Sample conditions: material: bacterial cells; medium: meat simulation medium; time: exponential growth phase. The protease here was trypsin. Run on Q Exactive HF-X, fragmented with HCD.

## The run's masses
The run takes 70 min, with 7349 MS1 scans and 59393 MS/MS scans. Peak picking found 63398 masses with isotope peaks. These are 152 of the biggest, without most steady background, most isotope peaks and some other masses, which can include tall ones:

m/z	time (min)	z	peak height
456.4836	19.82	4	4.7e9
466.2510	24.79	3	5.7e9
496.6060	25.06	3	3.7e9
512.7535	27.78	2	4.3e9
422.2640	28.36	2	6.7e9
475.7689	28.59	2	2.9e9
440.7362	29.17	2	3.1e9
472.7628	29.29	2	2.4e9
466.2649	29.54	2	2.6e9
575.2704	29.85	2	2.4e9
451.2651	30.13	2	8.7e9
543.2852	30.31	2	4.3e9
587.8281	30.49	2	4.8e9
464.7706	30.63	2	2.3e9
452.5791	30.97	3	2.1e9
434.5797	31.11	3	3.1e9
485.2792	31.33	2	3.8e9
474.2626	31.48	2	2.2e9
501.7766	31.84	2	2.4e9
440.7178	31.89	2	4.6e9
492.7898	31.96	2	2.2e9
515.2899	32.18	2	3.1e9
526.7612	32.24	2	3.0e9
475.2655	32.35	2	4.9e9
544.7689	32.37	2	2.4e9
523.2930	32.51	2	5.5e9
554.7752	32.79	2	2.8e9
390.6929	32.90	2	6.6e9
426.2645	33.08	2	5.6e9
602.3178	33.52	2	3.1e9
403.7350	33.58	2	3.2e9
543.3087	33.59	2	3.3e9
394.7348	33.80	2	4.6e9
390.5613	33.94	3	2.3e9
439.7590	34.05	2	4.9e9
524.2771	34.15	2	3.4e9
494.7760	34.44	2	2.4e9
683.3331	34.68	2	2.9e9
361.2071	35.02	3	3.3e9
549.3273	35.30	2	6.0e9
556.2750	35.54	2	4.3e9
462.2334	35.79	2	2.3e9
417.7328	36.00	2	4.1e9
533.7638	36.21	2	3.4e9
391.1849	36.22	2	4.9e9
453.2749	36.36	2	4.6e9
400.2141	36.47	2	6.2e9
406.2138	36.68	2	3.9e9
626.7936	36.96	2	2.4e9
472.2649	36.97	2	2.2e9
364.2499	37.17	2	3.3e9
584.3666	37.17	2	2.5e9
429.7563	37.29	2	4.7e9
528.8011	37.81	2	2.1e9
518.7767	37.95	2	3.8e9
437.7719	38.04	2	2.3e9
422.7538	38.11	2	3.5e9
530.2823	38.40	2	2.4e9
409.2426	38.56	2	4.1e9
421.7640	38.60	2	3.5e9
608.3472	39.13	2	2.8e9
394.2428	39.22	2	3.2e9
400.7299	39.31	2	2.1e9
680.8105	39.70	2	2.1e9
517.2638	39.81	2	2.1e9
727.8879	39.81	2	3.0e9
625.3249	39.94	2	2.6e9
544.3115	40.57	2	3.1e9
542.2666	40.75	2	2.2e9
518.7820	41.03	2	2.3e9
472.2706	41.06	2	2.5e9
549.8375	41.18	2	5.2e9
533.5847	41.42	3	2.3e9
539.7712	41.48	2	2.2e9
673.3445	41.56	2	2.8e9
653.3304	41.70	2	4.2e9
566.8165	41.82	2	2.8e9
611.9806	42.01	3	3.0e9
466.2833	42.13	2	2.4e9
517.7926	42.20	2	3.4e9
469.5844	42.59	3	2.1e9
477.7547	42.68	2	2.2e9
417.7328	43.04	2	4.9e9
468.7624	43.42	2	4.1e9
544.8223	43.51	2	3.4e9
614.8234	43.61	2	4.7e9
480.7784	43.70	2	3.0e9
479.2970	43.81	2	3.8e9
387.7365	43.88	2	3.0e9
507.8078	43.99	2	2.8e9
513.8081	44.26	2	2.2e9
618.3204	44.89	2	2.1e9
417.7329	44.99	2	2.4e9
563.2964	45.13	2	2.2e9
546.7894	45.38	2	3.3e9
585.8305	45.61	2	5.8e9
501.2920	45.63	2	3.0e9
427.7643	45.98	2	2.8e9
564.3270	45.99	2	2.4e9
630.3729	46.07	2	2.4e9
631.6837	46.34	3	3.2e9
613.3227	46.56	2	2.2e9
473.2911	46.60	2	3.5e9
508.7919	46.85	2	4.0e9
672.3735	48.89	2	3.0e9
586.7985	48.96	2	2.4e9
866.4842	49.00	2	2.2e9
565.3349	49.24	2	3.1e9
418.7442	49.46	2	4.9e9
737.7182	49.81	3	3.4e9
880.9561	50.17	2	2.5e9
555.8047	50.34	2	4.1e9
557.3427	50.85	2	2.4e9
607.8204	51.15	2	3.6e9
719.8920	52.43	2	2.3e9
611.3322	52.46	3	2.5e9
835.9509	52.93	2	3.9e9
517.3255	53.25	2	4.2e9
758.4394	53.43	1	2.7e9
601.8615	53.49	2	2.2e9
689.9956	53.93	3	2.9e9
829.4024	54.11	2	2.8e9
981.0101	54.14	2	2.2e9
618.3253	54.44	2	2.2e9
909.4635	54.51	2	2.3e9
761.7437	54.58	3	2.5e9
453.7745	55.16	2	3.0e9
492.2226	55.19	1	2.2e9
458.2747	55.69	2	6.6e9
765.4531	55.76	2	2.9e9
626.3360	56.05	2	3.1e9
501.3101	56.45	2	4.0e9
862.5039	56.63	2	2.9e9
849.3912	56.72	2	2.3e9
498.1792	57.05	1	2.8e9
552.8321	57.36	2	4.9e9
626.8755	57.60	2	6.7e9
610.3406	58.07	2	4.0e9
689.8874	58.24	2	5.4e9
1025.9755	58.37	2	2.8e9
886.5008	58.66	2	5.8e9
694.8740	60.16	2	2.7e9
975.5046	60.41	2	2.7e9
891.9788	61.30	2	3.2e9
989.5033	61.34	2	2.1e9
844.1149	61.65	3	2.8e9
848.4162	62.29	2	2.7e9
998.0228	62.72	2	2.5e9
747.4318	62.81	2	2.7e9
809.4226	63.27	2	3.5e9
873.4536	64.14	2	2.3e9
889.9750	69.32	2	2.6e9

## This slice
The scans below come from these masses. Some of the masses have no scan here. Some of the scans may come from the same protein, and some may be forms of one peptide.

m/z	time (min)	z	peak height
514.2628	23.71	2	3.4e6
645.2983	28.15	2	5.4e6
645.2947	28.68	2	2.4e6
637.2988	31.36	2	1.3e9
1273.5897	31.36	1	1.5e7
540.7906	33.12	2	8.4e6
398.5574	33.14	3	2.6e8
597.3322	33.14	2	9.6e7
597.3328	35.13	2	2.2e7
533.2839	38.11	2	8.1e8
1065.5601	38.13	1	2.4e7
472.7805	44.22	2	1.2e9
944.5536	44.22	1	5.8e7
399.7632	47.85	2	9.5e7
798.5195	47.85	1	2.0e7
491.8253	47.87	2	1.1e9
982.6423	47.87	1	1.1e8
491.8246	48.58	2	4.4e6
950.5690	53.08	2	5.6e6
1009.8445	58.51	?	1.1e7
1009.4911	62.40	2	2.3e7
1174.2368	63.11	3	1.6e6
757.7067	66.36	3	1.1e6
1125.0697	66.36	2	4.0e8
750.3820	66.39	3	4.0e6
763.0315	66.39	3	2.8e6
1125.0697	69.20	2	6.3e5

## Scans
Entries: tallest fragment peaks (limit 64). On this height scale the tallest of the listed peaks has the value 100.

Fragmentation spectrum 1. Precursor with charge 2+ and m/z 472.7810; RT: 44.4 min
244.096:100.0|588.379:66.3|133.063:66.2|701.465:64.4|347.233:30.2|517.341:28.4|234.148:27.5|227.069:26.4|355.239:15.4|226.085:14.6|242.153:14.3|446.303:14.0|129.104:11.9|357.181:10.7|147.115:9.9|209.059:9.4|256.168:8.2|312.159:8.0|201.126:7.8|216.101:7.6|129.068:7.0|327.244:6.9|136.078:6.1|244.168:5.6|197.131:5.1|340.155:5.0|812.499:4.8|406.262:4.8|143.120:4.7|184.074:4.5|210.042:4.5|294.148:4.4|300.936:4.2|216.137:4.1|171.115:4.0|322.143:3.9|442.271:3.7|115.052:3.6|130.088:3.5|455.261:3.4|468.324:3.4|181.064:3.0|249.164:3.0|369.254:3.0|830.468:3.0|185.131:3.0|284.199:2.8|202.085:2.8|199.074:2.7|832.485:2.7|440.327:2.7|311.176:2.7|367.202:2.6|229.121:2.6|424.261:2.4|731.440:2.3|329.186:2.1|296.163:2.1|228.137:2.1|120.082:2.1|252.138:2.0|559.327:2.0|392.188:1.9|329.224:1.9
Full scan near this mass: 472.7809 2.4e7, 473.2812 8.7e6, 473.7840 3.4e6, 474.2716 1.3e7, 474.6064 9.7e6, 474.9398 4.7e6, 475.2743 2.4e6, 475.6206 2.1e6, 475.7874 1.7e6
Ion assignments: 147.115 (y1 +K), 234.148 (y2 +S), 347.233 (y3 +L), 446.303 (y4 +V), 517.341 (y5 +A), 588.379 (y6 +A), 701.465 (y7 +L), 244.096 (b2 +DQ), 357.181 (b3 +L), 129.104 (y1-H2O), 130.088 (y1-NH3), 216.137 (y2-H2O), 329.224 (y3-H2O), 812.499 (y8-NH3), 406.262 (y8-H2O++), 226.085 (b2-H2O), 227.069 (b2-NH3), 340.155 (b3-NH3), 216.101 (a2), 329.186 (a3), 143.120 (internal AV-CO), 171.115 (internal AV), 185.131 (internal LA), 201.126 (internal LS), 242.153 (internal QL), 256.168 (internal LAA), 284.199 (internal AVL), 355.239 (internal LAAV)
First choice: DQLAAVLSK
P(correct): 99%

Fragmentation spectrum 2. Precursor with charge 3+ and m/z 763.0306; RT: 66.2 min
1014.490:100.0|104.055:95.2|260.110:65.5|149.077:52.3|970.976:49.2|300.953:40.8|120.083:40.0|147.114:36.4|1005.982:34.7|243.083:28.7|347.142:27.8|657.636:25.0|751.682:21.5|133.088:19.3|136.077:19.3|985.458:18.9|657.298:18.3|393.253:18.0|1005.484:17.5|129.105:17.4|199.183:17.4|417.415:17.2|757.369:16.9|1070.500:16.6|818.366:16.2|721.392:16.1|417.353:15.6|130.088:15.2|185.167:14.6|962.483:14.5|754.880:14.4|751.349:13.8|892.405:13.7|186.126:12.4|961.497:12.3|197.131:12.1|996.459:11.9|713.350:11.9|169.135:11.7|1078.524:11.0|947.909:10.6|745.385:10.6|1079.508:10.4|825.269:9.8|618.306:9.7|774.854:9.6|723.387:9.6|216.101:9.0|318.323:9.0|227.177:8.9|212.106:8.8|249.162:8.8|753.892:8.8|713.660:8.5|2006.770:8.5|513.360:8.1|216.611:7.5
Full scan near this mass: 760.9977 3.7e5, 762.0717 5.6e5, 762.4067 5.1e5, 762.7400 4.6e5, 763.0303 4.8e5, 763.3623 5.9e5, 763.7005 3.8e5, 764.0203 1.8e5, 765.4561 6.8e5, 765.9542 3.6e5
Ion assignments: 147.114 (y1 +K), 393.253 (y3 +FV), 197.131 (y3++), 721.392 (y6 +NVD), 970.976 (y17++), 1014.490 (y18++ +S), 1078.524 (y19++ +Q), 260.110 (b2 +MQ), 347.142 (b3 +S), 129.105 (y1-H2O), 130.088 (y1-NH3), 1005.484 (y18-H2O++), 1005.982 (y18-NH3++), 243.083 (b2-NH3), 216.101 (internal QS), 104.055 (M immonium), 120.083 (F immonium)
First choice: MQSPVLEALSEEVDNVDFVK with a calcium ion in place of two protons (+37.947 Da) (unlocalised)
P(correct): 40%

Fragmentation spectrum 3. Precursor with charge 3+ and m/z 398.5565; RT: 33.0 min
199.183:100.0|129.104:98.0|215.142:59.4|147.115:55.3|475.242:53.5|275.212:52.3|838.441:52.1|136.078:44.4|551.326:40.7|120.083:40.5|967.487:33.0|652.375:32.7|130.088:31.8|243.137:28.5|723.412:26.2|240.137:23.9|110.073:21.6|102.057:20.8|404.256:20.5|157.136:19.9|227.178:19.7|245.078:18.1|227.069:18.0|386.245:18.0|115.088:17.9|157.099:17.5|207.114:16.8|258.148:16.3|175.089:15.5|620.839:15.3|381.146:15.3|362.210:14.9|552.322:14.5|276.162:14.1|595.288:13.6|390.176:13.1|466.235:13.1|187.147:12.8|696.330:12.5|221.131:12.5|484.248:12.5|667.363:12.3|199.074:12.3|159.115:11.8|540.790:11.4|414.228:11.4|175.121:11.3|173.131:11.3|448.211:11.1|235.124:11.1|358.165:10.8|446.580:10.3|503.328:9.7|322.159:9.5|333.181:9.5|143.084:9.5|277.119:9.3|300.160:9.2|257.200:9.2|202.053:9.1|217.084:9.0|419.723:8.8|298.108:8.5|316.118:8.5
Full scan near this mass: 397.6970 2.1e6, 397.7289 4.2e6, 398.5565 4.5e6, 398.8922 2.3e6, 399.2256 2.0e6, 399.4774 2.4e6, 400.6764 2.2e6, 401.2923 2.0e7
Ion assignments: 147.115 (y1 +K), 275.212 (y2 +K), 404.256 (y3 +E), 551.326 (y4 +F), 652.375 (y5 +T), 723.412 (y6 +A), 362.210 (y6++), 838.441 (y7 +D), 419.723 (y7++), 967.487 (y8 +E), 484.248 (y8++), 540.790 (y9++ +I), 227.178 (b2 +II), 129.104 (y1-H2O), 130.088 (y1-NH3), 257.200 (y2-H2O), 386.245 (y3-H2O), 475.242 (y8-H2O++), 199.183 (a2), 215.142 (internal IE-CO), 217.084 (internal ED-CO), 227.069 (internal ED-H2O), 240.137 (internal EK-H2O), 243.137 (internal IE), 245.078 (internal ED), 258.148 (internal EK), 298.108 (internal EDA-H2O), 316.118 (internal EDA), 358.165 (internal IED), 102.057 (E immonium), 120.083 (F immonium)
First choice: IIEDATFEKK
P(correct): 99%

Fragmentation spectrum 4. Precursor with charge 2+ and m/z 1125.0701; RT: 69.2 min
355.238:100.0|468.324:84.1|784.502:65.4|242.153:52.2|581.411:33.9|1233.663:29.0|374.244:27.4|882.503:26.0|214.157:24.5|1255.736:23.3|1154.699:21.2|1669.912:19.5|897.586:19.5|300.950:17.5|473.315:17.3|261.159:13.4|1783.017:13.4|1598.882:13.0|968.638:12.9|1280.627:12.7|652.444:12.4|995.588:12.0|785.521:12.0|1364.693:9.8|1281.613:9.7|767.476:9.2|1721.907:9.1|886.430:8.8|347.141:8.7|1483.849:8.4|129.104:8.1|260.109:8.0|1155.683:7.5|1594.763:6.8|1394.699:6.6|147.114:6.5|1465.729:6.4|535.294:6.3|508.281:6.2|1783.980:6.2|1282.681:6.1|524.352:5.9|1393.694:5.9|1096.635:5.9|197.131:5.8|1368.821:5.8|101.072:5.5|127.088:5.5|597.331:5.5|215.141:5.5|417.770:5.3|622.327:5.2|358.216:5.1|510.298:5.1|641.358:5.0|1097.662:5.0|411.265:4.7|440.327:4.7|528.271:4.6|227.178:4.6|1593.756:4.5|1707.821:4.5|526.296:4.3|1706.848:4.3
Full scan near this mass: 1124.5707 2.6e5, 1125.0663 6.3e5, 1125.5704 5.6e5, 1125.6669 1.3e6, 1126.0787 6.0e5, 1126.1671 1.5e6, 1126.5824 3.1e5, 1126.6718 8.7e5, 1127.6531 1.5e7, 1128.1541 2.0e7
Ion assignments: 147.114 (y1 +K), 508.281 (y4 +DFV), 1280.627 (y11), 1393.694 (y12 +L), 1593.756 (y14 +EA), 1706.848 (y15 +L), 260.109 (b2 +MQ), 347.141 (b3 +S), 129.104 (y1-H2O), 101.072 (Q immonium), 1394.699 (y12 M+1), 1594.763 (y14 M+1)
First choice: MQSPVLEALSEEVDNVDFVK
P(correct): 90%

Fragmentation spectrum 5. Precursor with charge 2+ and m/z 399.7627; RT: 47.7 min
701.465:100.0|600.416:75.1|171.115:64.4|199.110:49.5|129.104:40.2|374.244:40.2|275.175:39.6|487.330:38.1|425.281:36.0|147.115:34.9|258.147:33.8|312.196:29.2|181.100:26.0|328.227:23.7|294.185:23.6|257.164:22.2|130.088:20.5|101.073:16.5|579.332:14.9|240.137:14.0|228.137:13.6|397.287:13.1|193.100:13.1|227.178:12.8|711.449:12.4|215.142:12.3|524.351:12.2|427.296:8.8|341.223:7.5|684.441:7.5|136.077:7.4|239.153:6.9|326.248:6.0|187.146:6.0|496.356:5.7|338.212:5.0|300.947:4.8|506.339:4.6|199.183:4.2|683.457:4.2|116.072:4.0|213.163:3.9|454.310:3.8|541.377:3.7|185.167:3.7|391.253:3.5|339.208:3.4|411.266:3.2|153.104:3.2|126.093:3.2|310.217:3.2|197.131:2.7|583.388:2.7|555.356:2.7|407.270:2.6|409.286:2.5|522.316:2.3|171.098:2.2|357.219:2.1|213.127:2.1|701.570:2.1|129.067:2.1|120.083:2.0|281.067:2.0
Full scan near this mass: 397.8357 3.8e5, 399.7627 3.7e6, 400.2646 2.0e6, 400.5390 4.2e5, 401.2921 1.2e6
Ion assignments: 147.115 (y1 +K), 275.175 (y2 +Q), 374.244 (y3 +V), 487.330 (y4 +L), 600.416 (y5 +L), 701.465 (y6 +T), 199.110 (b2 +PT), 312.196 (b3 +L), 425.281 (b4 +L), 524.351 (b5 +V), 129.104 (y1-H2O), 130.088 (y1-NH3), 257.164 (y2-H2O), 258.147 (y2-NH3), 357.219 (y3-NH3), 583.388 (y5-NH3), 683.457 (y6-H2O), 684.441 (y6-NH3), 181.100 (b2-H2O), 294.185 (b3-H2O), 407.270 (b4-H2O), 506.339 (b5-H2O), 171.115 (a2), 397.287 (a4), 496.356 (a5), 391.253 (p-NH3++), 185.167 (internal LV-CO), 187.146 (internal TL-CO), 197.131 (internal TL-H2O), 199.183 (internal LL-CO), 213.163 (internal LV), 215.142 (internal TL), 227.178 (internal LL), 228.137 (internal VQ), 310.217 (internal TLL-H2O), 326.248 (internal LLV), 328.227 (internal TLL), 341.223 (internal LVQ), 427.296 (internal TLLV), 454.310 (internal LLVQ), 101.073 (Q immonium)
First choice: PTLLVQK
P(correct): 99%

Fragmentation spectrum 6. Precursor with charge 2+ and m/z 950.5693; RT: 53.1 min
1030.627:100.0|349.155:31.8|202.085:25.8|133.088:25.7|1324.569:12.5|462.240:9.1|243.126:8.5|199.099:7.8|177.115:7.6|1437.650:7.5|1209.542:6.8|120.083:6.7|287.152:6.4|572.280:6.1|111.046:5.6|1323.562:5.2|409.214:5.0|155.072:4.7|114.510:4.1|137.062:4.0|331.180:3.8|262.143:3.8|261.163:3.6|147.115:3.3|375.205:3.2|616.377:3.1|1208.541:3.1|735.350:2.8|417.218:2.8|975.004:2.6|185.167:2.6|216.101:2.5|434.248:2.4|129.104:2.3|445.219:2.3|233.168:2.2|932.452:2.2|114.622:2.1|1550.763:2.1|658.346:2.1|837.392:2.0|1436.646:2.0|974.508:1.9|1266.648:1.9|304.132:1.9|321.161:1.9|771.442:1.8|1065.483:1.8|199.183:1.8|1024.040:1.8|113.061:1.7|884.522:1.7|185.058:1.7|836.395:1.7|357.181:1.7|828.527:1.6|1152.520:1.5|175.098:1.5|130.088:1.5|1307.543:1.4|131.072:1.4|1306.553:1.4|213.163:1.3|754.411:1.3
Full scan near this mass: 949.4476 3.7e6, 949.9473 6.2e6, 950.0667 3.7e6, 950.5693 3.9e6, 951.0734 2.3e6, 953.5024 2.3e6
Ion assignments: no assignments
First choice: no peptide assigned

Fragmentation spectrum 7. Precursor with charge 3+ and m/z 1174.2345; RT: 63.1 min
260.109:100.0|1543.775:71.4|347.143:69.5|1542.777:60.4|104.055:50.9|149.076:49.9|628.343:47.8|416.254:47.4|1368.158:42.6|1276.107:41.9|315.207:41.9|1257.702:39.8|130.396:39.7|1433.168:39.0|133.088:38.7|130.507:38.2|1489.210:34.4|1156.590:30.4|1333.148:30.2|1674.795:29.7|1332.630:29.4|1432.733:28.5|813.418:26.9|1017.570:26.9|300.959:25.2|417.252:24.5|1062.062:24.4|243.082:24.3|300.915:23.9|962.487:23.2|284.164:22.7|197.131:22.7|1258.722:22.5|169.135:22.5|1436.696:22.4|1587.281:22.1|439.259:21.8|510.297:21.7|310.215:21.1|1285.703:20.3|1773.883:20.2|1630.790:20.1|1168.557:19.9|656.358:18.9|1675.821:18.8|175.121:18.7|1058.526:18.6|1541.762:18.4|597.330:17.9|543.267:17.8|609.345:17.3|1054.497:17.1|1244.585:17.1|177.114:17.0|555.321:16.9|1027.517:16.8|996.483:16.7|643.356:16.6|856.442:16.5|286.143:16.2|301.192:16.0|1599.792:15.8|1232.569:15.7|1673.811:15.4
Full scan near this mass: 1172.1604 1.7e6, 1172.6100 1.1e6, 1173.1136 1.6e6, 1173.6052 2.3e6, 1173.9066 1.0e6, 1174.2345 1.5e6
Ion assignments: 315.207 (y3 +PAK), 416.254 (y4 +T), 628.343 (y6 +PD), 813.418 (y8 +AN), 1027.517 (y10 +VD), 996.483 (y18++), 1232.569 (y22++), 1276.107 (y23++ +S), 1332.630 (y24++ +L), 1368.158 (y25++ +A), 1489.210 (y27++ +LE), 1587.281 (y29++ +PV), 1058.526 (y29+++), 1630.790 (y30++ +S), 260.109 (b2 +MQ), 347.143 (b3 +S), 543.267 (b5 +PV), 656.358 (b6 +L), 856.442 (b8 +EA), 243.082 (b2-NH3), 1168.557 (b11-NH3), 284.164 (internal SPV), 286.143 (internal VDA), 310.215 (internal PVL), 439.259 (internal PVLE), 510.297 (internal PVLEA), 104.055 (M immonium)
First choice: MQSPVLEALSEEVDNVDFVKM[+15.9949]DVDANPDTPAK at M+1
P(correct): 90%

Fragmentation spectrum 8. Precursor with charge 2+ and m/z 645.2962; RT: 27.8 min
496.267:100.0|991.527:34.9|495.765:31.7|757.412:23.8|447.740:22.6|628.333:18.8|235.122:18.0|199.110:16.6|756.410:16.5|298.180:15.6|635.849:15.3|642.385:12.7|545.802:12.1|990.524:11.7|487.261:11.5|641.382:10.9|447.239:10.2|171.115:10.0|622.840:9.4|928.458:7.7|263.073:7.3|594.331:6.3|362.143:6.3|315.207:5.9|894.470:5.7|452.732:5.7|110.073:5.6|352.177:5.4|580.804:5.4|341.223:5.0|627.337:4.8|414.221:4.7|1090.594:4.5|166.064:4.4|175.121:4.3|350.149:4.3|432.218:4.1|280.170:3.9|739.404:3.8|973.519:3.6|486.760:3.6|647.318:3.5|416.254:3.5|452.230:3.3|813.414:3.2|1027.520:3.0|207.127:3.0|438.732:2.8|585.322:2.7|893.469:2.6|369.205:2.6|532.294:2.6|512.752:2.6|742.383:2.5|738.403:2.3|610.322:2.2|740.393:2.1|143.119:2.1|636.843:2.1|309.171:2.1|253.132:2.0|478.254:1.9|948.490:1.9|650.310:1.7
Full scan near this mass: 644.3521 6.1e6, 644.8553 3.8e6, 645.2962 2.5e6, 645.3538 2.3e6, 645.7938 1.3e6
Ion assignments: 315.207 (y3 +PAK), 416.254 (y4 +T), 628.333 (y6 +PD), 742.383 (y7 +N), 813.414 (y8 +A), 928.458 (y9 +D), 1027.520 (y10 +V), 263.073 (b2 +M[+15.9949]D), 362.143 (b3 +V), 298.180 (y3-NH3), 610.322 (y6-H2O)
First choice: M[+15.9949]DVDANPDTPAK
P(correct): 90%

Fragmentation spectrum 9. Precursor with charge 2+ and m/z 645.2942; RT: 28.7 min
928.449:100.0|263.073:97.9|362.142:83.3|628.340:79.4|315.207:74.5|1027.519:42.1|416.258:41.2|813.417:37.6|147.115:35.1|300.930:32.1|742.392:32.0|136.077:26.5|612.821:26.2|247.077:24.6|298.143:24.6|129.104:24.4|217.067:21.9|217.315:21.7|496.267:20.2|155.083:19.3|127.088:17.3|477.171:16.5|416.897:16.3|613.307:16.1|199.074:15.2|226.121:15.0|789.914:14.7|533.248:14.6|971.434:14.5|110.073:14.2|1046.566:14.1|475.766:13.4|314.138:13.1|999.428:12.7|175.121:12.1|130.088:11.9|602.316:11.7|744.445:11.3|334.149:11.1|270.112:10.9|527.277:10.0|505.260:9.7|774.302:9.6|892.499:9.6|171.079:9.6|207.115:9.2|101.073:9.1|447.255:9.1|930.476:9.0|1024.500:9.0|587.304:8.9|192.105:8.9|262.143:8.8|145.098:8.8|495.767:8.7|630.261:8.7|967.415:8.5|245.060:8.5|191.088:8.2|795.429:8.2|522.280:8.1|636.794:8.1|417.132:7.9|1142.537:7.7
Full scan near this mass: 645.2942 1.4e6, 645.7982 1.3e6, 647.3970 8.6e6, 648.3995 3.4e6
Same precursor as scan 8. The peaks in common include that scan's b2, b3, y3, y4, y6, y8, y9 and y10.
Ion assignments: 147.115 (y1 +K), 315.207 (y3 +PA), 416.258 (y4 +T), 628.340 (y6 +PD), 813.417 (y8 +AN), 928.449 (y9 +D), 1027.519 (y10 +V), 1142.537 (y11 +D), 263.073 (b2 +M[+15.9949]D), 362.142 (b3 +V), 477.171 (b4 +D), 129.104 (y1-H2O), 130.088 (y1-NH3), 505.260 (y10-H2O++), 199.074 (b2-CH4SO), 245.060 (b2-H2O), 298.143 (b3-CH4SO), 334.149 (a3), 314.138 (internal PDT)
First choice: M[+15.9949]DVDANPDTPAK
P(correct): 99%

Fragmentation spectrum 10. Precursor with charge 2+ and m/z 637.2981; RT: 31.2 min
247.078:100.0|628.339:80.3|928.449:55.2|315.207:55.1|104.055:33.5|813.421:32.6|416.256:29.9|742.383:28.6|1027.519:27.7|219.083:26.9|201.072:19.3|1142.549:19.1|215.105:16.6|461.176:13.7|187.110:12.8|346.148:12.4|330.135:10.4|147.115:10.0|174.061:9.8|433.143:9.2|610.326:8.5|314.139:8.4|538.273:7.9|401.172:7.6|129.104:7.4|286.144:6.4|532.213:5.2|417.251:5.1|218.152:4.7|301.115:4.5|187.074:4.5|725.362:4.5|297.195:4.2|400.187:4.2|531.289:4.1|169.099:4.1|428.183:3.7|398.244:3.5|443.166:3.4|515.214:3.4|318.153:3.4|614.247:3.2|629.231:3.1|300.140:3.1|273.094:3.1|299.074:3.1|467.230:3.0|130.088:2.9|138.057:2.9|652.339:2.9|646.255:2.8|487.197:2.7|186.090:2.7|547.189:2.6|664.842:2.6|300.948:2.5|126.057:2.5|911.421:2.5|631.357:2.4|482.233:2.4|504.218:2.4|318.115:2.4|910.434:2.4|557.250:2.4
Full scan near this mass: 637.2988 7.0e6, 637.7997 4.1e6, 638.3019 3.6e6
Against scan 9, the neutral mass is about 15.99 Da lighter. The peaks in common include that scan's y1, y3, y4, y6, y8, y9, y10 and y11. Shifted by that mass: scan 9's b2 to 247.078, b3 to 346.148, b4 to 461.176.
Ion assignments: 147.115 (y1 +K), 218.152 (y2 +A), 315.207 (y3 +P), 416.256 (y4 +T), 531.289 (y5 +D), 628.339 (y6 +P), 742.383 (y7 +N), 813.421 (y8 +A), 928.449 (y9 +D), 1027.519 (y10 +V), 1142.549 (y11 +D), 247.078 (b2 +MD), 346.148 (b3 +V), 461.176 (b4 +D), 532.213 (b5 +A), 646.255 (b6 +N), 129.104 (y1-H2O), 130.088 (y1-NH3), 297.195 (y3-H2O), 398.244 (y4-H2O), 610.326 (y6-H2O), 725.362 (y7-NH3), 910.434 (y9-H2O), 911.421 (y9-NH3), 443.166 (b4-H2O), 629.231 (b6-NH3), 219.083 (a2), 318.153 (a3), 504.218 (a5), 169.099 (internal PA), 186.090 (internal AN), 187.074 (internal DA), 187.110 (internal DV-CO), 215.105 (internal DV), 286.144 (internal VDA), 301.115 (internal DAN), 314.139 (internal PDT), 330.135 (internal DVD), 400.187 (internal VDAN), 401.172 (internal DVDA), 428.183 (internal NPDT), 482.233 (internal PDTPA), 104.055 (M immonium)
First choice: MDVDANPDTPAK
P(correct): 99%

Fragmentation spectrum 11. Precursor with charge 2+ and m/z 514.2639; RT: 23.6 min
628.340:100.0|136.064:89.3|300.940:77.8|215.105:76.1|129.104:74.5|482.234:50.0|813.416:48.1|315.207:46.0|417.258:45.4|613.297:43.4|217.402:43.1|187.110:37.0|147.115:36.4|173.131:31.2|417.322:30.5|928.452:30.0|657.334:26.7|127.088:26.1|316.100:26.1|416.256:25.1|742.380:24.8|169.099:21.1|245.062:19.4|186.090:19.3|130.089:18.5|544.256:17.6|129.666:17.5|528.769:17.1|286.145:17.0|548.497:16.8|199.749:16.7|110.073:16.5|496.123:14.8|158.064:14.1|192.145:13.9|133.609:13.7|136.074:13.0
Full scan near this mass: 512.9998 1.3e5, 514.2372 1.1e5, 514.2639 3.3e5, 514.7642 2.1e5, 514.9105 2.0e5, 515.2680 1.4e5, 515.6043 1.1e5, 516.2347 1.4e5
Against scan 10, this peptide measures about 246.07 Da lighter. Recurring here: scan 10's y1, y3, y4, y6, y7, y8 and y9. Shifted by that mass: scan 10's b4 to 215.105 (b2 here), b5 to 286.145 (b3 here).
Ion assignments: 147.115 (y1 +K), 315.207 (y3 +PA), 416.256 (y4 +T), 628.340 (y6 +PD), 742.380 (y7 +N), 813.416 (y8 +A), 928.452 (y9 +D), 215.105 (b2 +VD), 286.145 (b3 +A), 129.104 (y1-H2O), 130.089 (y1-NH3), 187.110 (a2), 482.234 (internal PDTPA)
First choice: VDANPDTPAK
P(correct): 99%

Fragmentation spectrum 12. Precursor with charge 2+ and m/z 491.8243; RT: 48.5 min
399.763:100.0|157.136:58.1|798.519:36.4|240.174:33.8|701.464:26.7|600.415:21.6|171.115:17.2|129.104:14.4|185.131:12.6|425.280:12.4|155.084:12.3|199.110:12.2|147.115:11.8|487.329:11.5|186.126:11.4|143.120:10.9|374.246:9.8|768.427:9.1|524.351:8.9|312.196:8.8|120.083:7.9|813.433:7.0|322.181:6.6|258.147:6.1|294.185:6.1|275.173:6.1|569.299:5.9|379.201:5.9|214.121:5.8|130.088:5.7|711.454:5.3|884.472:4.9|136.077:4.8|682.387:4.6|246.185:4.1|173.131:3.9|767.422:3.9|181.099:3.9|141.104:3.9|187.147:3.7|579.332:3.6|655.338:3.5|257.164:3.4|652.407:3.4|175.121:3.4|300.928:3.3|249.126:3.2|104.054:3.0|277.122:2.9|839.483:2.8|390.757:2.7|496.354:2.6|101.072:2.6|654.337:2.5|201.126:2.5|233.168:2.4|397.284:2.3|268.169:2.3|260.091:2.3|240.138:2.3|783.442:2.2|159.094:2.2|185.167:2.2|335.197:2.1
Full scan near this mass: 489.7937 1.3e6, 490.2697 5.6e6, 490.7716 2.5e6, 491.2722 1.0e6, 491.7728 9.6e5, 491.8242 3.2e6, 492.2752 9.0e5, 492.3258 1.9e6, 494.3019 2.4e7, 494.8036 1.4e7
Against scan 5, this peptide measures about 184.12 Da heavier. Shared peaks include scan 5's y1, y2, y3, y4, y5 and y6.
Ion assignments: 147.115 (y1 +K), 275.173 (y2 +Q), 374.246 (y3 +V), 487.329 (y4 +L), 600.415 (y5 +L), 701.464 (y6 +T), 798.519 (y7 +P), 399.763 (y7++), 185.131 (b2 +AI), 129.104 (y1-H2O), 130.088 (y1-NH3), 257.164 (y2-H2O), 258.147 (y2-NH3), 390.757 (y7-H2O++), 157.136 (a2), 171.115 (internal PT-CO), 181.099 (internal PT-H2O), 199.110 (internal PT), 294.185 (internal IPT-H2O), 312.196 (internal IPT), 425.280 (internal IPTL), 524.351 (internal PTLLV), 652.407 (internal PTLLVQ), 101.072 (Q immonium)
First choice: AIPTLLVQK
P(correct): 99%

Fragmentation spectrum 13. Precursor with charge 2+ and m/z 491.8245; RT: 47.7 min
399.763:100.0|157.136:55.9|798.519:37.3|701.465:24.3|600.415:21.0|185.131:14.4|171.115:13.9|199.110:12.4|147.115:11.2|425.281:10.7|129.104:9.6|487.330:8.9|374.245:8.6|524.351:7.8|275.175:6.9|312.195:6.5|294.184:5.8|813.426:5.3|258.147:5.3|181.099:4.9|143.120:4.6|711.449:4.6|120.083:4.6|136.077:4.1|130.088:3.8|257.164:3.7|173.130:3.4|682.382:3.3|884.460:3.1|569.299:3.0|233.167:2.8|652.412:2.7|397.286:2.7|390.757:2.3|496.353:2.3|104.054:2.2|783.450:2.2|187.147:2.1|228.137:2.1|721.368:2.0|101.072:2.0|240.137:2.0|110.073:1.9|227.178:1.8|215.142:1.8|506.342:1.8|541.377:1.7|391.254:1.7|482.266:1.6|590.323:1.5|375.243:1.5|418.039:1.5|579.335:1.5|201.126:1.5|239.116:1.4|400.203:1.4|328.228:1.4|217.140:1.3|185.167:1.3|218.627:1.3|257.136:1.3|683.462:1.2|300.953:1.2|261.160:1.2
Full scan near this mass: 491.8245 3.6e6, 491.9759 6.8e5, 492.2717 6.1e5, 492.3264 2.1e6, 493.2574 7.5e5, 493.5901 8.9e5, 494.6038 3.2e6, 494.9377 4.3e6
The same precursor as scan 12. Shared peaks include scan 12's y1, y2, y3, y4, y5, y6, y7 and y7++.
Ion assignments: 147.115 (y1 +K), 275.175 (y2 +Q), 374.245 (y3 +V), 487.330 (y4 +L), 600.415 (y5 +L), 701.465 (y6 +T), 798.519 (y7 +P), 399.763 (y7++), 185.131 (b2 +AI), 129.104 (y1-H2O), 130.088 (y1-NH3), 257.164 (y2-H2O), 258.147 (y2-NH3), 390.757 (y7-H2O++), 391.254 (y7-NH3++), 157.136 (a2), 171.115 (internal PT-CO), 181.099 (internal PT-H2O), 187.147 (internal TL-CO), 199.110 (internal PT), 215.142 (internal TL), 227.178 (internal LL), 228.137 (internal VQ), 294.184 (internal IPT-H2O), 312.195 (internal IPT), 328.228 (internal TLL), 425.281 (internal IPTL), 524.351 (internal PTLLV), 652.412 (internal PTLLVQ), 101.072 (Q immonium)
First choice: AIPTLLVQK
P(correct): 99%

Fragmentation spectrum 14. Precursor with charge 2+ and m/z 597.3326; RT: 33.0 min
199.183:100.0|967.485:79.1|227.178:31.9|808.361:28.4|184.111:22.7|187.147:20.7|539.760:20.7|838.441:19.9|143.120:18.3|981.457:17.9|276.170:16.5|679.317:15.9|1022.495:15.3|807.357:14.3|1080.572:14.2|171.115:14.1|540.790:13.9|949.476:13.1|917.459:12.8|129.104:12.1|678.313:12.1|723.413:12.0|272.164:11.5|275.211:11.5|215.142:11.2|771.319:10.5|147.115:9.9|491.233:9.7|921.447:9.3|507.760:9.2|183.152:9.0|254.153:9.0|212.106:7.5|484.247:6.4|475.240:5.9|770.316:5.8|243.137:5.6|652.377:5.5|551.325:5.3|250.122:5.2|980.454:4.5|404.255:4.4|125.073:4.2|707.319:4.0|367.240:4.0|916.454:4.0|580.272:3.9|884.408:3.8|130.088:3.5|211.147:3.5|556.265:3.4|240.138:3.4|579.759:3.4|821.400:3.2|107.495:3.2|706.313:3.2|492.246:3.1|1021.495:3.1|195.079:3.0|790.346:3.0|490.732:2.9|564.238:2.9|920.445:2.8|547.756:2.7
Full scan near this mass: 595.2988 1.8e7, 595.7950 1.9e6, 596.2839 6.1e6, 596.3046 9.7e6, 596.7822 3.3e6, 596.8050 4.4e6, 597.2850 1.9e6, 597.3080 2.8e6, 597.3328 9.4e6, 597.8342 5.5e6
The same neutral mass as scan 3, in a different charge state and at about the same time. Shared peaks include scan 3's y3, y4, y5, y6, y7, y8, y8++ and y9++.
Ion assignments: 147.115 (y1 +K), 275.211 (y2 +K), 404.255 (y3 +E), 551.325 (y4 +F), 652.377 (y5 +T), 723.413 (y6 +A), 838.441 (y7 +D), 967.485 (y8 +E), 484.247 (y8++), 1080.572 (y9 +I), 540.790 (y9++), 227.178 (b2 +II), 129.104 (y1-H2O), 130.088 (y1-NH3), 949.476 (y8-H2O), 475.240 (y8-H2O++), 199.183 (a2), 215.142 (internal IE-CO), 243.137 (internal IE)
First choice: IIEDATFEKK
P(correct): 99%
Apparently also in the isolation window: AVTIEGETDTR, charge 2, m/z 596.30; its peaks: 171.115 (b2), 272.164 (b3), 276.170 (y2), 492.246 (y4), 678.313 (y6), 807.357 (y7), 920.445 (y8), 1021.495 (y9)

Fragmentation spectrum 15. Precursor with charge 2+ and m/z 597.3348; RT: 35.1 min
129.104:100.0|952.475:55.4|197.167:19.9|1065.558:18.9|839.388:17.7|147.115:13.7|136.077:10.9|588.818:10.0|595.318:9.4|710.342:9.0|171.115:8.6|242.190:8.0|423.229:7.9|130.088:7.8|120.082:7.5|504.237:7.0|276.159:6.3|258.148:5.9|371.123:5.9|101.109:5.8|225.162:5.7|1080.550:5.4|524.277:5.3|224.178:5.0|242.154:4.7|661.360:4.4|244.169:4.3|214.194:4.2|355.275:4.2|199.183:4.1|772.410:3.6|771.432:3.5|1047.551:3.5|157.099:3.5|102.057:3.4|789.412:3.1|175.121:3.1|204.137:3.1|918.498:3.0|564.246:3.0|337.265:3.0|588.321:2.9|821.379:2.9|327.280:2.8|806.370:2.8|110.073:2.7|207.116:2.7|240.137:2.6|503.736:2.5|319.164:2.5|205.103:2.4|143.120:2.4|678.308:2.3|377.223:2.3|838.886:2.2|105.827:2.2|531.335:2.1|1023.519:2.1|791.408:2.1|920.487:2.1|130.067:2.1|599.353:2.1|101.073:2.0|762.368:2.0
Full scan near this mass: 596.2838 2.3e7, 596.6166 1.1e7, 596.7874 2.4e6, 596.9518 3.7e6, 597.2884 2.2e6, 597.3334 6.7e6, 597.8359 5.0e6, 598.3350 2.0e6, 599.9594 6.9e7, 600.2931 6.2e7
Ion assignments: 147.115 (y1 +K), 276.159 (y2 +E), 423.229 (y3 +F), 524.277 (y4 +T), 595.318 (y5 +A), 710.342 (y6 +D), 839.388 (y7 +E), 952.475 (y8 +I), 1065.558 (y9 +I), 242.190 (b2 +KI), 355.275 (b3 +I), 599.353 (b5 +ED), 771.432 (b7 +AT), 918.498 (b8 +F), 1047.551 (b9 +E), 129.104 (y1-H2O), 130.088 (y1-NH3), 258.148 (y2-H2O), 821.379 (y7-H2O), 224.178 (b2-H2O), 225.162 (b2-NH3), 337.265 (b3-H2O), 101.109 (a1), 214.194 (a2), 327.280 (a3), 588.321 (p-H2O++), 588.818 (p-NH3++), 102.057 (E immonium), 120.082 (F immonium)
First choice: KIIEDATFEK
P(correct): 99%

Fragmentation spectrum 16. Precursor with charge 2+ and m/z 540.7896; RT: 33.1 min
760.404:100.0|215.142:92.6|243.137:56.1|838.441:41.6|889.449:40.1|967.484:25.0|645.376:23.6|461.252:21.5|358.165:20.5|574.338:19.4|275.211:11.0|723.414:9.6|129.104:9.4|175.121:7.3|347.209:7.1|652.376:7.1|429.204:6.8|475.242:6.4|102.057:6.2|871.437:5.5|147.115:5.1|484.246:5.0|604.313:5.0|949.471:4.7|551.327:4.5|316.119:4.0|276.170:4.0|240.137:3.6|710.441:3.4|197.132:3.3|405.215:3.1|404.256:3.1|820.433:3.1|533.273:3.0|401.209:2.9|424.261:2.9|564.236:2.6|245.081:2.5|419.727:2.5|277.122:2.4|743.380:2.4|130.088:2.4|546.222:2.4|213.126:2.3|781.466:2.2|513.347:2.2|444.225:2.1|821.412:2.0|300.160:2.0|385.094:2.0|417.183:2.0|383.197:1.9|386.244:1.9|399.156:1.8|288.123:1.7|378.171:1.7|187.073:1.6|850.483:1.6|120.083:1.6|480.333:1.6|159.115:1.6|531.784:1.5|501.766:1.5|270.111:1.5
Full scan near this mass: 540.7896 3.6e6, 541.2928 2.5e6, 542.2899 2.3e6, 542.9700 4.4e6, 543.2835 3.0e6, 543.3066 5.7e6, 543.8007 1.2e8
Against scan 3, the neutral mass is about 113.08 Da lighter. The two peak together, so the shorter may have broken off the longer in the ion source. Recurring here: that scan's y3, y4, y5, y6, y7, y7++, y8 and y8++.
Ion assignments: 147.115 (y1 +K), 275.211 (y2 +K), 404.256 (y3 +E), 551.327 (y4 +F), 276.170 (y4++), 652.376 (y5 +T), 723.414 (y6 +A), 838.441 (y7 +D), 419.727 (y7++), 967.484 (y8 +E), 484.246 (y8++), 243.137 (b2 +IE), 358.165 (b3 +D), 429.204 (b4 +A), 129.104 (y1-H2O), 130.088 (y1-NH3), 386.244 (y3-H2O), 820.433 (y7-H2O), 821.412 (y7-NH3), 949.471 (y8-H2O), 475.242 (y8-H2O++), 215.142 (a2), 401.209 (a4), 531.784 (p-H2O++), 187.073 (internal DA), 245.081 (internal ED), 270.111 (internal DAT-H2O), 277.122 (internal FE), 288.123 (internal DAT), 316.119 (internal EDA), 378.171 (internal TFE), 405.215 (internal FEK), 102.057 (E immonium), 120.083 (F immonium)
First choice: IEDATFEKK
P(correct): 99%

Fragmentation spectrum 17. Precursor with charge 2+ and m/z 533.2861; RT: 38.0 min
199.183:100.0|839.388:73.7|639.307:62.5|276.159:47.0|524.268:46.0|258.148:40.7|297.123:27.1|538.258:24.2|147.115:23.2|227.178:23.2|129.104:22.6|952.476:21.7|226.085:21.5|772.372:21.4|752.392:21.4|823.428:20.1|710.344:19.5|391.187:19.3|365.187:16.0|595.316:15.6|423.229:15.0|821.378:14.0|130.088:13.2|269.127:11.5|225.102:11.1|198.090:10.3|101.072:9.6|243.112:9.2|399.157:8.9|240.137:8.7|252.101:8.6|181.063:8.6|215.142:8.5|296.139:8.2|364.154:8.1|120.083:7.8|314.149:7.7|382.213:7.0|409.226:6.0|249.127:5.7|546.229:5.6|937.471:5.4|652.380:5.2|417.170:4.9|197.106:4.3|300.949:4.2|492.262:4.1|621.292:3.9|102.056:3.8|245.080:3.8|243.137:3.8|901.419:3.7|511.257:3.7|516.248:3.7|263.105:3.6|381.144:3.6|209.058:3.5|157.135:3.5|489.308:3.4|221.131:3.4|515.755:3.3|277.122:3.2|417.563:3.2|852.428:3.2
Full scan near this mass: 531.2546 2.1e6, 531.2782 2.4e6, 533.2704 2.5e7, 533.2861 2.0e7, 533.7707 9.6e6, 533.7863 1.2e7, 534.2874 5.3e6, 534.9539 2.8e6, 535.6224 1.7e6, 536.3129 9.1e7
Relative to scan 3, this peptide measures about 128.09 Da lighter. Shared peaks include that scan's b2 and y1. Moved by the same mass: scan 3's y3 to 276.159 (y2 here), y4 to 423.229 (y3 here), y6 to 595.316 (y5 here), y7 to 710.344 (y6 here), y8 to 839.388 (y7 here).
Ion assignments: 147.115 (y1 +K), 276.159 (y2 +E), 423.229 (y3 +F), 595.316 (y5 +AT), 710.344 (y6 +D), 839.388 (y7 +E), 952.476 (y8 +I), 227.178 (b2 +II), 129.104 (y1-H2O), 130.088 (y1-NH3), 258.148 (y2-H2O), 821.378 (y7-H2O), 199.183 (a2), 215.142 (internal IE-CO), 221.131 (internal TF-CO), 243.137 (internal IE), 245.080 (internal ED), 249.127 (internal TF), 277.122 (internal FE), 417.170 (internal EDAT), 102.056 (E immonium), 120.083 (F immonium)
First choice: IIEDATFEK
P(correct): 99%
Apparently also in the isolation window: QNALTFDEK, charge 2, m/z 533.27; its peaks: 243.112 (b2), 314.149 (b3), 391.187 (y3), 538.258 (y4), 639.307 (y5), 752.392 (y6), 823.428 (y7), 937.471 (y8)

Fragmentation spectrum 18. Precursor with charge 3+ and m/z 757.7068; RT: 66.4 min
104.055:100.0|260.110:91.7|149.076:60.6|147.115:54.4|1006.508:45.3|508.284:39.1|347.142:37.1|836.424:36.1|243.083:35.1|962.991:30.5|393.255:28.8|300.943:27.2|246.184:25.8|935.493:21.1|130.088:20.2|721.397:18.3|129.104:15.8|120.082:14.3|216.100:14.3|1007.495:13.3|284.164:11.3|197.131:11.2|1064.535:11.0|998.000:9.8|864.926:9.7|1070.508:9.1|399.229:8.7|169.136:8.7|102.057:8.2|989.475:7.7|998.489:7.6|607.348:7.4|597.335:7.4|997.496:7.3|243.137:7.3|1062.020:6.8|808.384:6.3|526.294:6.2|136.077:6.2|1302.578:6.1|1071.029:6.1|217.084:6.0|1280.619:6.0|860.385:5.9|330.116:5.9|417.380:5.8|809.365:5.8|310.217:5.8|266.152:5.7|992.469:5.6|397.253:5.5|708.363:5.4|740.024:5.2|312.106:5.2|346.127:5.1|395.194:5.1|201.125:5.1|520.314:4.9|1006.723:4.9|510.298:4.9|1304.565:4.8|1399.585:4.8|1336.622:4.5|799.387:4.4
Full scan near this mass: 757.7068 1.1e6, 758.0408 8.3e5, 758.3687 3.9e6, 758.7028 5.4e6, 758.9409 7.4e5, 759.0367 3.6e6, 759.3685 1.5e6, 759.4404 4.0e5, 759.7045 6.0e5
Against scan 4, this peptide measures about 21.97 Da heavier. Shared peaks include scan 4's b2, b3, y1 and y4.
Ion assignments: 147.115 (y1 +K), 246.184 (y2 +V), 393.255 (y3 +F), 197.131 (y3++), 508.284 (y4 +D), 607.348 (y5 +V), 721.397 (y6 +N), 836.424 (y7 +D), 935.493 (y8 +V), 1064.535 (y9 +E), 808.384 (y14++), 864.926 (y15++ +L), 962.991 (y17++ +PV), 1006.508 (y18++ +S), 260.110 (b2 +MQ), 347.142 (b3 +S), 1336.622 (b12), 129.104 (y1-H2O), 130.088 (y1-NH3), 799.387 (y14-H2O++), 997.496 (y18-H2O++), 998.000 (y18-NH3++), 1062.020 (y19-NH3++), 243.083 (b2-NH3), 330.116 (b3-NH3), 201.125 (internal LS), 216.100 (internal QS), 243.137 (internal LE), 266.152 (internal SPV-H2O), 284.164 (internal SPV), 310.217 (internal PVL), 510.298 (internal PVLEA), 102.057 (E immonium), 104.055 (M immonium), 120.082 (F immonium)
First choice: MQSPVLEALSEEVDNVDFVK and a sodium ion in place of a proton (+21.982 Da), position not fixed by the fragments
P(correct): 90%

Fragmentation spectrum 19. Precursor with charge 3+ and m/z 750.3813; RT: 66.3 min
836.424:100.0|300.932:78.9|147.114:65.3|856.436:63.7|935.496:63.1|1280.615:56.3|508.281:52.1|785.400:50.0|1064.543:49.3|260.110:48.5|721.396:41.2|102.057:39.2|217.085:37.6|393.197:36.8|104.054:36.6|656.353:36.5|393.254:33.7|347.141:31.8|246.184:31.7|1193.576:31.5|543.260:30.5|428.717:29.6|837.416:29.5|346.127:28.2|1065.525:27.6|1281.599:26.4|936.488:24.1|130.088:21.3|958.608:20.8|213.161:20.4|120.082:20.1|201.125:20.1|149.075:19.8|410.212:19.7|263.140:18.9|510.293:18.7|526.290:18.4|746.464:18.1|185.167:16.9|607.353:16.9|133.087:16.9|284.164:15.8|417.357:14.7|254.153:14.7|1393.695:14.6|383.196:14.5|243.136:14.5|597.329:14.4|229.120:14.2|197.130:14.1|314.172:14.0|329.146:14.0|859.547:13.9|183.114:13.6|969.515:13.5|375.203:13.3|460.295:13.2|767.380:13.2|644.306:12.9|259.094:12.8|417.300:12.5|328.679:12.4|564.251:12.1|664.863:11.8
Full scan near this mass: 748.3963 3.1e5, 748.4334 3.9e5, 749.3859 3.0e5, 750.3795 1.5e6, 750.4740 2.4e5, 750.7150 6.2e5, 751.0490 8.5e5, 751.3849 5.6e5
Same neutral mass as scan 4, in a different charge state, but 3 min earlier. The peaks in common include that scan's b2, b3, y1, y4, y11 and y12.
Ion assignments: 147.114 (y1 +K), 246.184 (y2 +V), 393.254 (y3 +F), 197.130 (y3++), 508.281 (y4 +D), 607.353 (y5 +V), 721.396 (y6 +N), 836.424 (y7 +D), 935.496 (y8 +V), 1064.543 (y9 +E), 1193.576 (y10 +E), 1280.615 (y11 +S), 1393.695 (y12 +L), 260.110 (b2 +MQ), 347.141 (b3 +S), 543.260 (b5 +PV), 656.353 (b6 +L), 785.400 (b7 +E), 856.436 (b8 +A), 969.515 (b9 +L), 130.088 (y1-NH3), 767.380 (b7-H2O), 183.114 (internal LS-H2O), 185.167 (internal VL-CO), 201.125 (internal LS), 213.161 (internal VL), 217.085 (internal SE), 229.120 (internal EV), 243.136 (internal LE), 259.094 (internal EE), 284.164 (internal SPV), 314.172 (internal LEA), 329.146 (internal VDN), 346.127 (internal SEE), 102.057 (E immonium), 104.054 (M immonium), 120.082 (F immonium)
First choice: MQSPVLEALSEEVDNVDFVK
P(correct): 99%

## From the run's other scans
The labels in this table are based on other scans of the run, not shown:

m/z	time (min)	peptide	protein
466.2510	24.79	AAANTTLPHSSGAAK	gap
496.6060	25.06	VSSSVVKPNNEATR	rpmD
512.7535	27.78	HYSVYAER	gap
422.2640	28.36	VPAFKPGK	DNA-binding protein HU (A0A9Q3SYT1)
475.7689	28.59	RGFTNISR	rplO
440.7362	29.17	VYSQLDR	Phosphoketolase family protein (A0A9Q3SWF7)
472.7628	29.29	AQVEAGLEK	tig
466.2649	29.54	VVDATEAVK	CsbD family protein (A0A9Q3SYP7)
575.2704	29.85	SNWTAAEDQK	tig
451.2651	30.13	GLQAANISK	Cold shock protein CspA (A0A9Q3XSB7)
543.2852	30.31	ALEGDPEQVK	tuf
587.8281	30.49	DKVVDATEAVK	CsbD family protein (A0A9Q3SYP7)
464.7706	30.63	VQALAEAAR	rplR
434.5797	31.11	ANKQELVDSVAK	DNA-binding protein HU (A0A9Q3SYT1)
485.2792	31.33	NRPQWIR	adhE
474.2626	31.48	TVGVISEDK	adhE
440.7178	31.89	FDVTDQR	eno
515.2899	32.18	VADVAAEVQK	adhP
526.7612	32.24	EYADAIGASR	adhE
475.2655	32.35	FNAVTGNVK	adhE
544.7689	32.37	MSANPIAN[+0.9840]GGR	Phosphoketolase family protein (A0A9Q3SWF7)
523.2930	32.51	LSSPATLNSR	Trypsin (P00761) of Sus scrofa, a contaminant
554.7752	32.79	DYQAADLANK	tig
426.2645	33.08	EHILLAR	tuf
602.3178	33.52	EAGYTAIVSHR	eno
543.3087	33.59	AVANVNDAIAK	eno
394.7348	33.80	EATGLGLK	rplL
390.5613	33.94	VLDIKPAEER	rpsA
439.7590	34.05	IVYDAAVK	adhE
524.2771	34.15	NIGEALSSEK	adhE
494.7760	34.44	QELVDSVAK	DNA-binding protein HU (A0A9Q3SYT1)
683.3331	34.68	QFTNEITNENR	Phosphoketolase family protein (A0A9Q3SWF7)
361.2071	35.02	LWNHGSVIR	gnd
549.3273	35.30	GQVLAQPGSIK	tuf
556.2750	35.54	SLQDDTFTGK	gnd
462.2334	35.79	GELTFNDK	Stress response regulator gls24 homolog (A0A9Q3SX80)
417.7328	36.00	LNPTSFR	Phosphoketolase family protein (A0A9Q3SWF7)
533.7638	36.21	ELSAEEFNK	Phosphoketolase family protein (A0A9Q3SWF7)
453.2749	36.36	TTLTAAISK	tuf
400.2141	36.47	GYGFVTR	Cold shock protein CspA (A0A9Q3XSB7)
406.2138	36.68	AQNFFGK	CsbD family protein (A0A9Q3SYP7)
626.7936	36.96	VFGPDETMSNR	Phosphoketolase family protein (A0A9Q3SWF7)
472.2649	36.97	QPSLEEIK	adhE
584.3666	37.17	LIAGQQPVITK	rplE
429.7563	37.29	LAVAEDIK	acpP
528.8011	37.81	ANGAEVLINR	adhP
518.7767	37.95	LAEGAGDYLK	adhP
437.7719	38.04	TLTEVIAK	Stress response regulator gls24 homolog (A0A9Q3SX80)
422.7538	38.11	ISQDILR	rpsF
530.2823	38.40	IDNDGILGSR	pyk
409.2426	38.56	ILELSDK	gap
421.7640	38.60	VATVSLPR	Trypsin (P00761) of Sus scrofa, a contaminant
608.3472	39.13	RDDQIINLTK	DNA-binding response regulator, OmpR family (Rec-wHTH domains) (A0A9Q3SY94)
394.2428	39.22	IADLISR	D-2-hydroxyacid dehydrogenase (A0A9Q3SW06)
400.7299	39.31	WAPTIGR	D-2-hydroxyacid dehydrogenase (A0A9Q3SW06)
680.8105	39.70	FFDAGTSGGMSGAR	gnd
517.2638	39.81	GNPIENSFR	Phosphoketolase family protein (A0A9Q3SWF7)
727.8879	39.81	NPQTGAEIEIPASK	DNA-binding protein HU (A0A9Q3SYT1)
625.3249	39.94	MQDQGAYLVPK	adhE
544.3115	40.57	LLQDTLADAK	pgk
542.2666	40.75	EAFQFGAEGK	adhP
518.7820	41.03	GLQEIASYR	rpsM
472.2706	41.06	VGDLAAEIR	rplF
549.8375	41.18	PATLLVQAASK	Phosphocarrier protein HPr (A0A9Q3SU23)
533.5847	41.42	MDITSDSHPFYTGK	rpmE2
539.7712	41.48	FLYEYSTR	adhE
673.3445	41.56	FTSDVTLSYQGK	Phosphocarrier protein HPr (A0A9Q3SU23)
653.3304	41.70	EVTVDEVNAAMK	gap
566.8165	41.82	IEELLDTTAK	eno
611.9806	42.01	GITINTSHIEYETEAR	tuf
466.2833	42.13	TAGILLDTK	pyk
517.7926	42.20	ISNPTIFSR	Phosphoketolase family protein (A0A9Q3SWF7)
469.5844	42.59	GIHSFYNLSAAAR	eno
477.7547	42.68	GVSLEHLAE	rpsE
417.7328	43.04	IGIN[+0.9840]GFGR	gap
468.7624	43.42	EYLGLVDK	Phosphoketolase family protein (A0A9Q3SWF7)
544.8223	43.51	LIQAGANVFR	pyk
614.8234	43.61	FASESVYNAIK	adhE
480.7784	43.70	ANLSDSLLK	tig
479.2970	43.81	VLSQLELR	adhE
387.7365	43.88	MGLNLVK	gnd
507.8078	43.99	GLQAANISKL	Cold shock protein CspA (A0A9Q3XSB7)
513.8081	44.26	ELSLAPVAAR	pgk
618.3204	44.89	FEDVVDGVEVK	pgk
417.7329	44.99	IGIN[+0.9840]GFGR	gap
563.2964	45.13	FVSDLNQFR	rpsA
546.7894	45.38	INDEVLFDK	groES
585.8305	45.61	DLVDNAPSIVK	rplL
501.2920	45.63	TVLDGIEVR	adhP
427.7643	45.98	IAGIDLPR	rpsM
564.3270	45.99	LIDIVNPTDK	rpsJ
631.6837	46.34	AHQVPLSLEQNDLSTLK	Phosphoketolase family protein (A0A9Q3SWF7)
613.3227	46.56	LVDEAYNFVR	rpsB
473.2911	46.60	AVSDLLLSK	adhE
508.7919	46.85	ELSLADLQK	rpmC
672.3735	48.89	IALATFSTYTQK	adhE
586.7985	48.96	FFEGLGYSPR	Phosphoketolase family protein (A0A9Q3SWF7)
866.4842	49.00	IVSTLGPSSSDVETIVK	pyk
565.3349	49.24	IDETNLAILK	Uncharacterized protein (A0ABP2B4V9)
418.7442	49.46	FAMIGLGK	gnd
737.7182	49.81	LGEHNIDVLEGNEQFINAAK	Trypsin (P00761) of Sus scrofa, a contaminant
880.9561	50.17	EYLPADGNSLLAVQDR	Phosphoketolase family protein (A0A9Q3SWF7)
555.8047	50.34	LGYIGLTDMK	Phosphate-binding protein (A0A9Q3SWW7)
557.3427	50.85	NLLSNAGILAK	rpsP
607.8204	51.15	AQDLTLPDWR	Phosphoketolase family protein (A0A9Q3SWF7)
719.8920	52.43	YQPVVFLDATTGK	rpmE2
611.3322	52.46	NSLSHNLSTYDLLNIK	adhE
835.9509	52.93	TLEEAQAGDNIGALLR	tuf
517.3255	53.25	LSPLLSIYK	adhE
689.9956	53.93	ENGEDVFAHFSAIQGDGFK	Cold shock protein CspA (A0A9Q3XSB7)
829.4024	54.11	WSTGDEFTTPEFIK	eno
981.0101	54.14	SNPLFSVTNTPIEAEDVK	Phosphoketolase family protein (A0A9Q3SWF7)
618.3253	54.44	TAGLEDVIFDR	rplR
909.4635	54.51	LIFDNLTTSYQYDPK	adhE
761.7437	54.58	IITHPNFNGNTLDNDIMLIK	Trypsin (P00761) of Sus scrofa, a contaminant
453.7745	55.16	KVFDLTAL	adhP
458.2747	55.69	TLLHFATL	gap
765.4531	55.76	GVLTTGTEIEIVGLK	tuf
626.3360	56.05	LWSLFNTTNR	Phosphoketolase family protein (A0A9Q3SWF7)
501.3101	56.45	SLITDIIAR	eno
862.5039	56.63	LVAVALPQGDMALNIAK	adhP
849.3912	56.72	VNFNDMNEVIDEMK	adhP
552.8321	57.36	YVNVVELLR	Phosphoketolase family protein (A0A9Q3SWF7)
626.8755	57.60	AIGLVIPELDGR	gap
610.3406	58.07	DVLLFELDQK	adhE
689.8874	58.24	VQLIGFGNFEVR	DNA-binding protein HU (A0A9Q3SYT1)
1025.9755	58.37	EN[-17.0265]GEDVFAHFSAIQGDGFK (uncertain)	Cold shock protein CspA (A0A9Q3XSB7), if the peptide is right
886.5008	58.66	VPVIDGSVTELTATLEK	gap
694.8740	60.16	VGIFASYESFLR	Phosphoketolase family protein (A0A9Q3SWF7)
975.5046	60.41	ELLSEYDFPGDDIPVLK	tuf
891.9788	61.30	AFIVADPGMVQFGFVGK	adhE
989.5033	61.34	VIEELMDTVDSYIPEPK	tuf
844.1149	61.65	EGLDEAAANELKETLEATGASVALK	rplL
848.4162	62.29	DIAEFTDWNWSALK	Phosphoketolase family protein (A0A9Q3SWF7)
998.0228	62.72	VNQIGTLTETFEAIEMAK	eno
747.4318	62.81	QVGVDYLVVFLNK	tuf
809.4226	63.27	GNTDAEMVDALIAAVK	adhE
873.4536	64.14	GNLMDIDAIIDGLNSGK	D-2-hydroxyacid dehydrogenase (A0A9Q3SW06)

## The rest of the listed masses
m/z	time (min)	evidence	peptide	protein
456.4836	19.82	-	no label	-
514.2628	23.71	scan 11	VDANPDTPAK	trxA
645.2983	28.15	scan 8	M[+15.9949]DVDANPDTPAK	trxA
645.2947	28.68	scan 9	M[+15.9949]DVDANPDTPAK	trxA
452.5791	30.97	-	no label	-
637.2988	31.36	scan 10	MDVDANPDTPAK	trxA
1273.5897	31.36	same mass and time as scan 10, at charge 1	MDVDANPDTPAK	trxA
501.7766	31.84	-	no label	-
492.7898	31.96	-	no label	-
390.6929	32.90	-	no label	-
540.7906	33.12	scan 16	IEDATFEKK	trxA
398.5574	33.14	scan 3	IIEDATFEKK	trxA
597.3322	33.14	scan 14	IIEDATFEKK	trxA
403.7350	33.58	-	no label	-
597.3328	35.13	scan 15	KIIEDATFEK	trxA
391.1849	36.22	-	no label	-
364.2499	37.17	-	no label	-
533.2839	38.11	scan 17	IIEDATFEK	trxA
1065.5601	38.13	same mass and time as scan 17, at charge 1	IIEDATFEK	trxA
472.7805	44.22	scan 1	DQLAAVLSK	trxA
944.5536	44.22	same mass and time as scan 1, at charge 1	DQLAAVLSK	trxA
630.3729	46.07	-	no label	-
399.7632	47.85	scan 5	PTLLVQK	trxA
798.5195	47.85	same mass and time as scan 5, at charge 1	PTLLVQK	trxA
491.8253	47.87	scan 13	AIPTLLVQK	trxA
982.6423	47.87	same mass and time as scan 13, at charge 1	AIPTLLVQK	trxA
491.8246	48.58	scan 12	AIPTLLVQK	trxA
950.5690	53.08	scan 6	no label	-
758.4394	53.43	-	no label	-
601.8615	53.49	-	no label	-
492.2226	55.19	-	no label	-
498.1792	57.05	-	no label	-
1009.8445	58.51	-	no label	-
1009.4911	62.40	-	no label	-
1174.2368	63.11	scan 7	MQSPVLEALSEEVDNVDFVKM[+15.9949]DVDANPDTPAK at M+1	trxA
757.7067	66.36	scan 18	MQSPVLEALSEEVDNVDFVK plus a sodium ion in place of a proton (+21.982 Da), site not determined	trxA
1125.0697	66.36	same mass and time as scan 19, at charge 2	MQSPVLEALSEEVDNVDFVK	trxA
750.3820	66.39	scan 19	MQSPVLEALSEEVDNVDFVK	trxA
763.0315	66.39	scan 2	MQSPVLEALSEEVDNVDFVK + a calcium ion in place of two protons (+37.947 Da) (site open) (only a guess)	trxA, if the peptide is right
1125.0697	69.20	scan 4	MQSPVLEALSEEVDNVDFVK	trxA
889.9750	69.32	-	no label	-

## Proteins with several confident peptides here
- Scans 1, 3, 4, 5, 7, 8, 9, 10, 11, 12, 13, 14, 15, 16, 17, 18 and 19: 11 peptides of Thioredoxin (trxA, A0A9Q3XW37). These scans cover residues 4-14, 34-65, 70-78 and 93-101 of its 104 residues. Scan 2 may belong here too.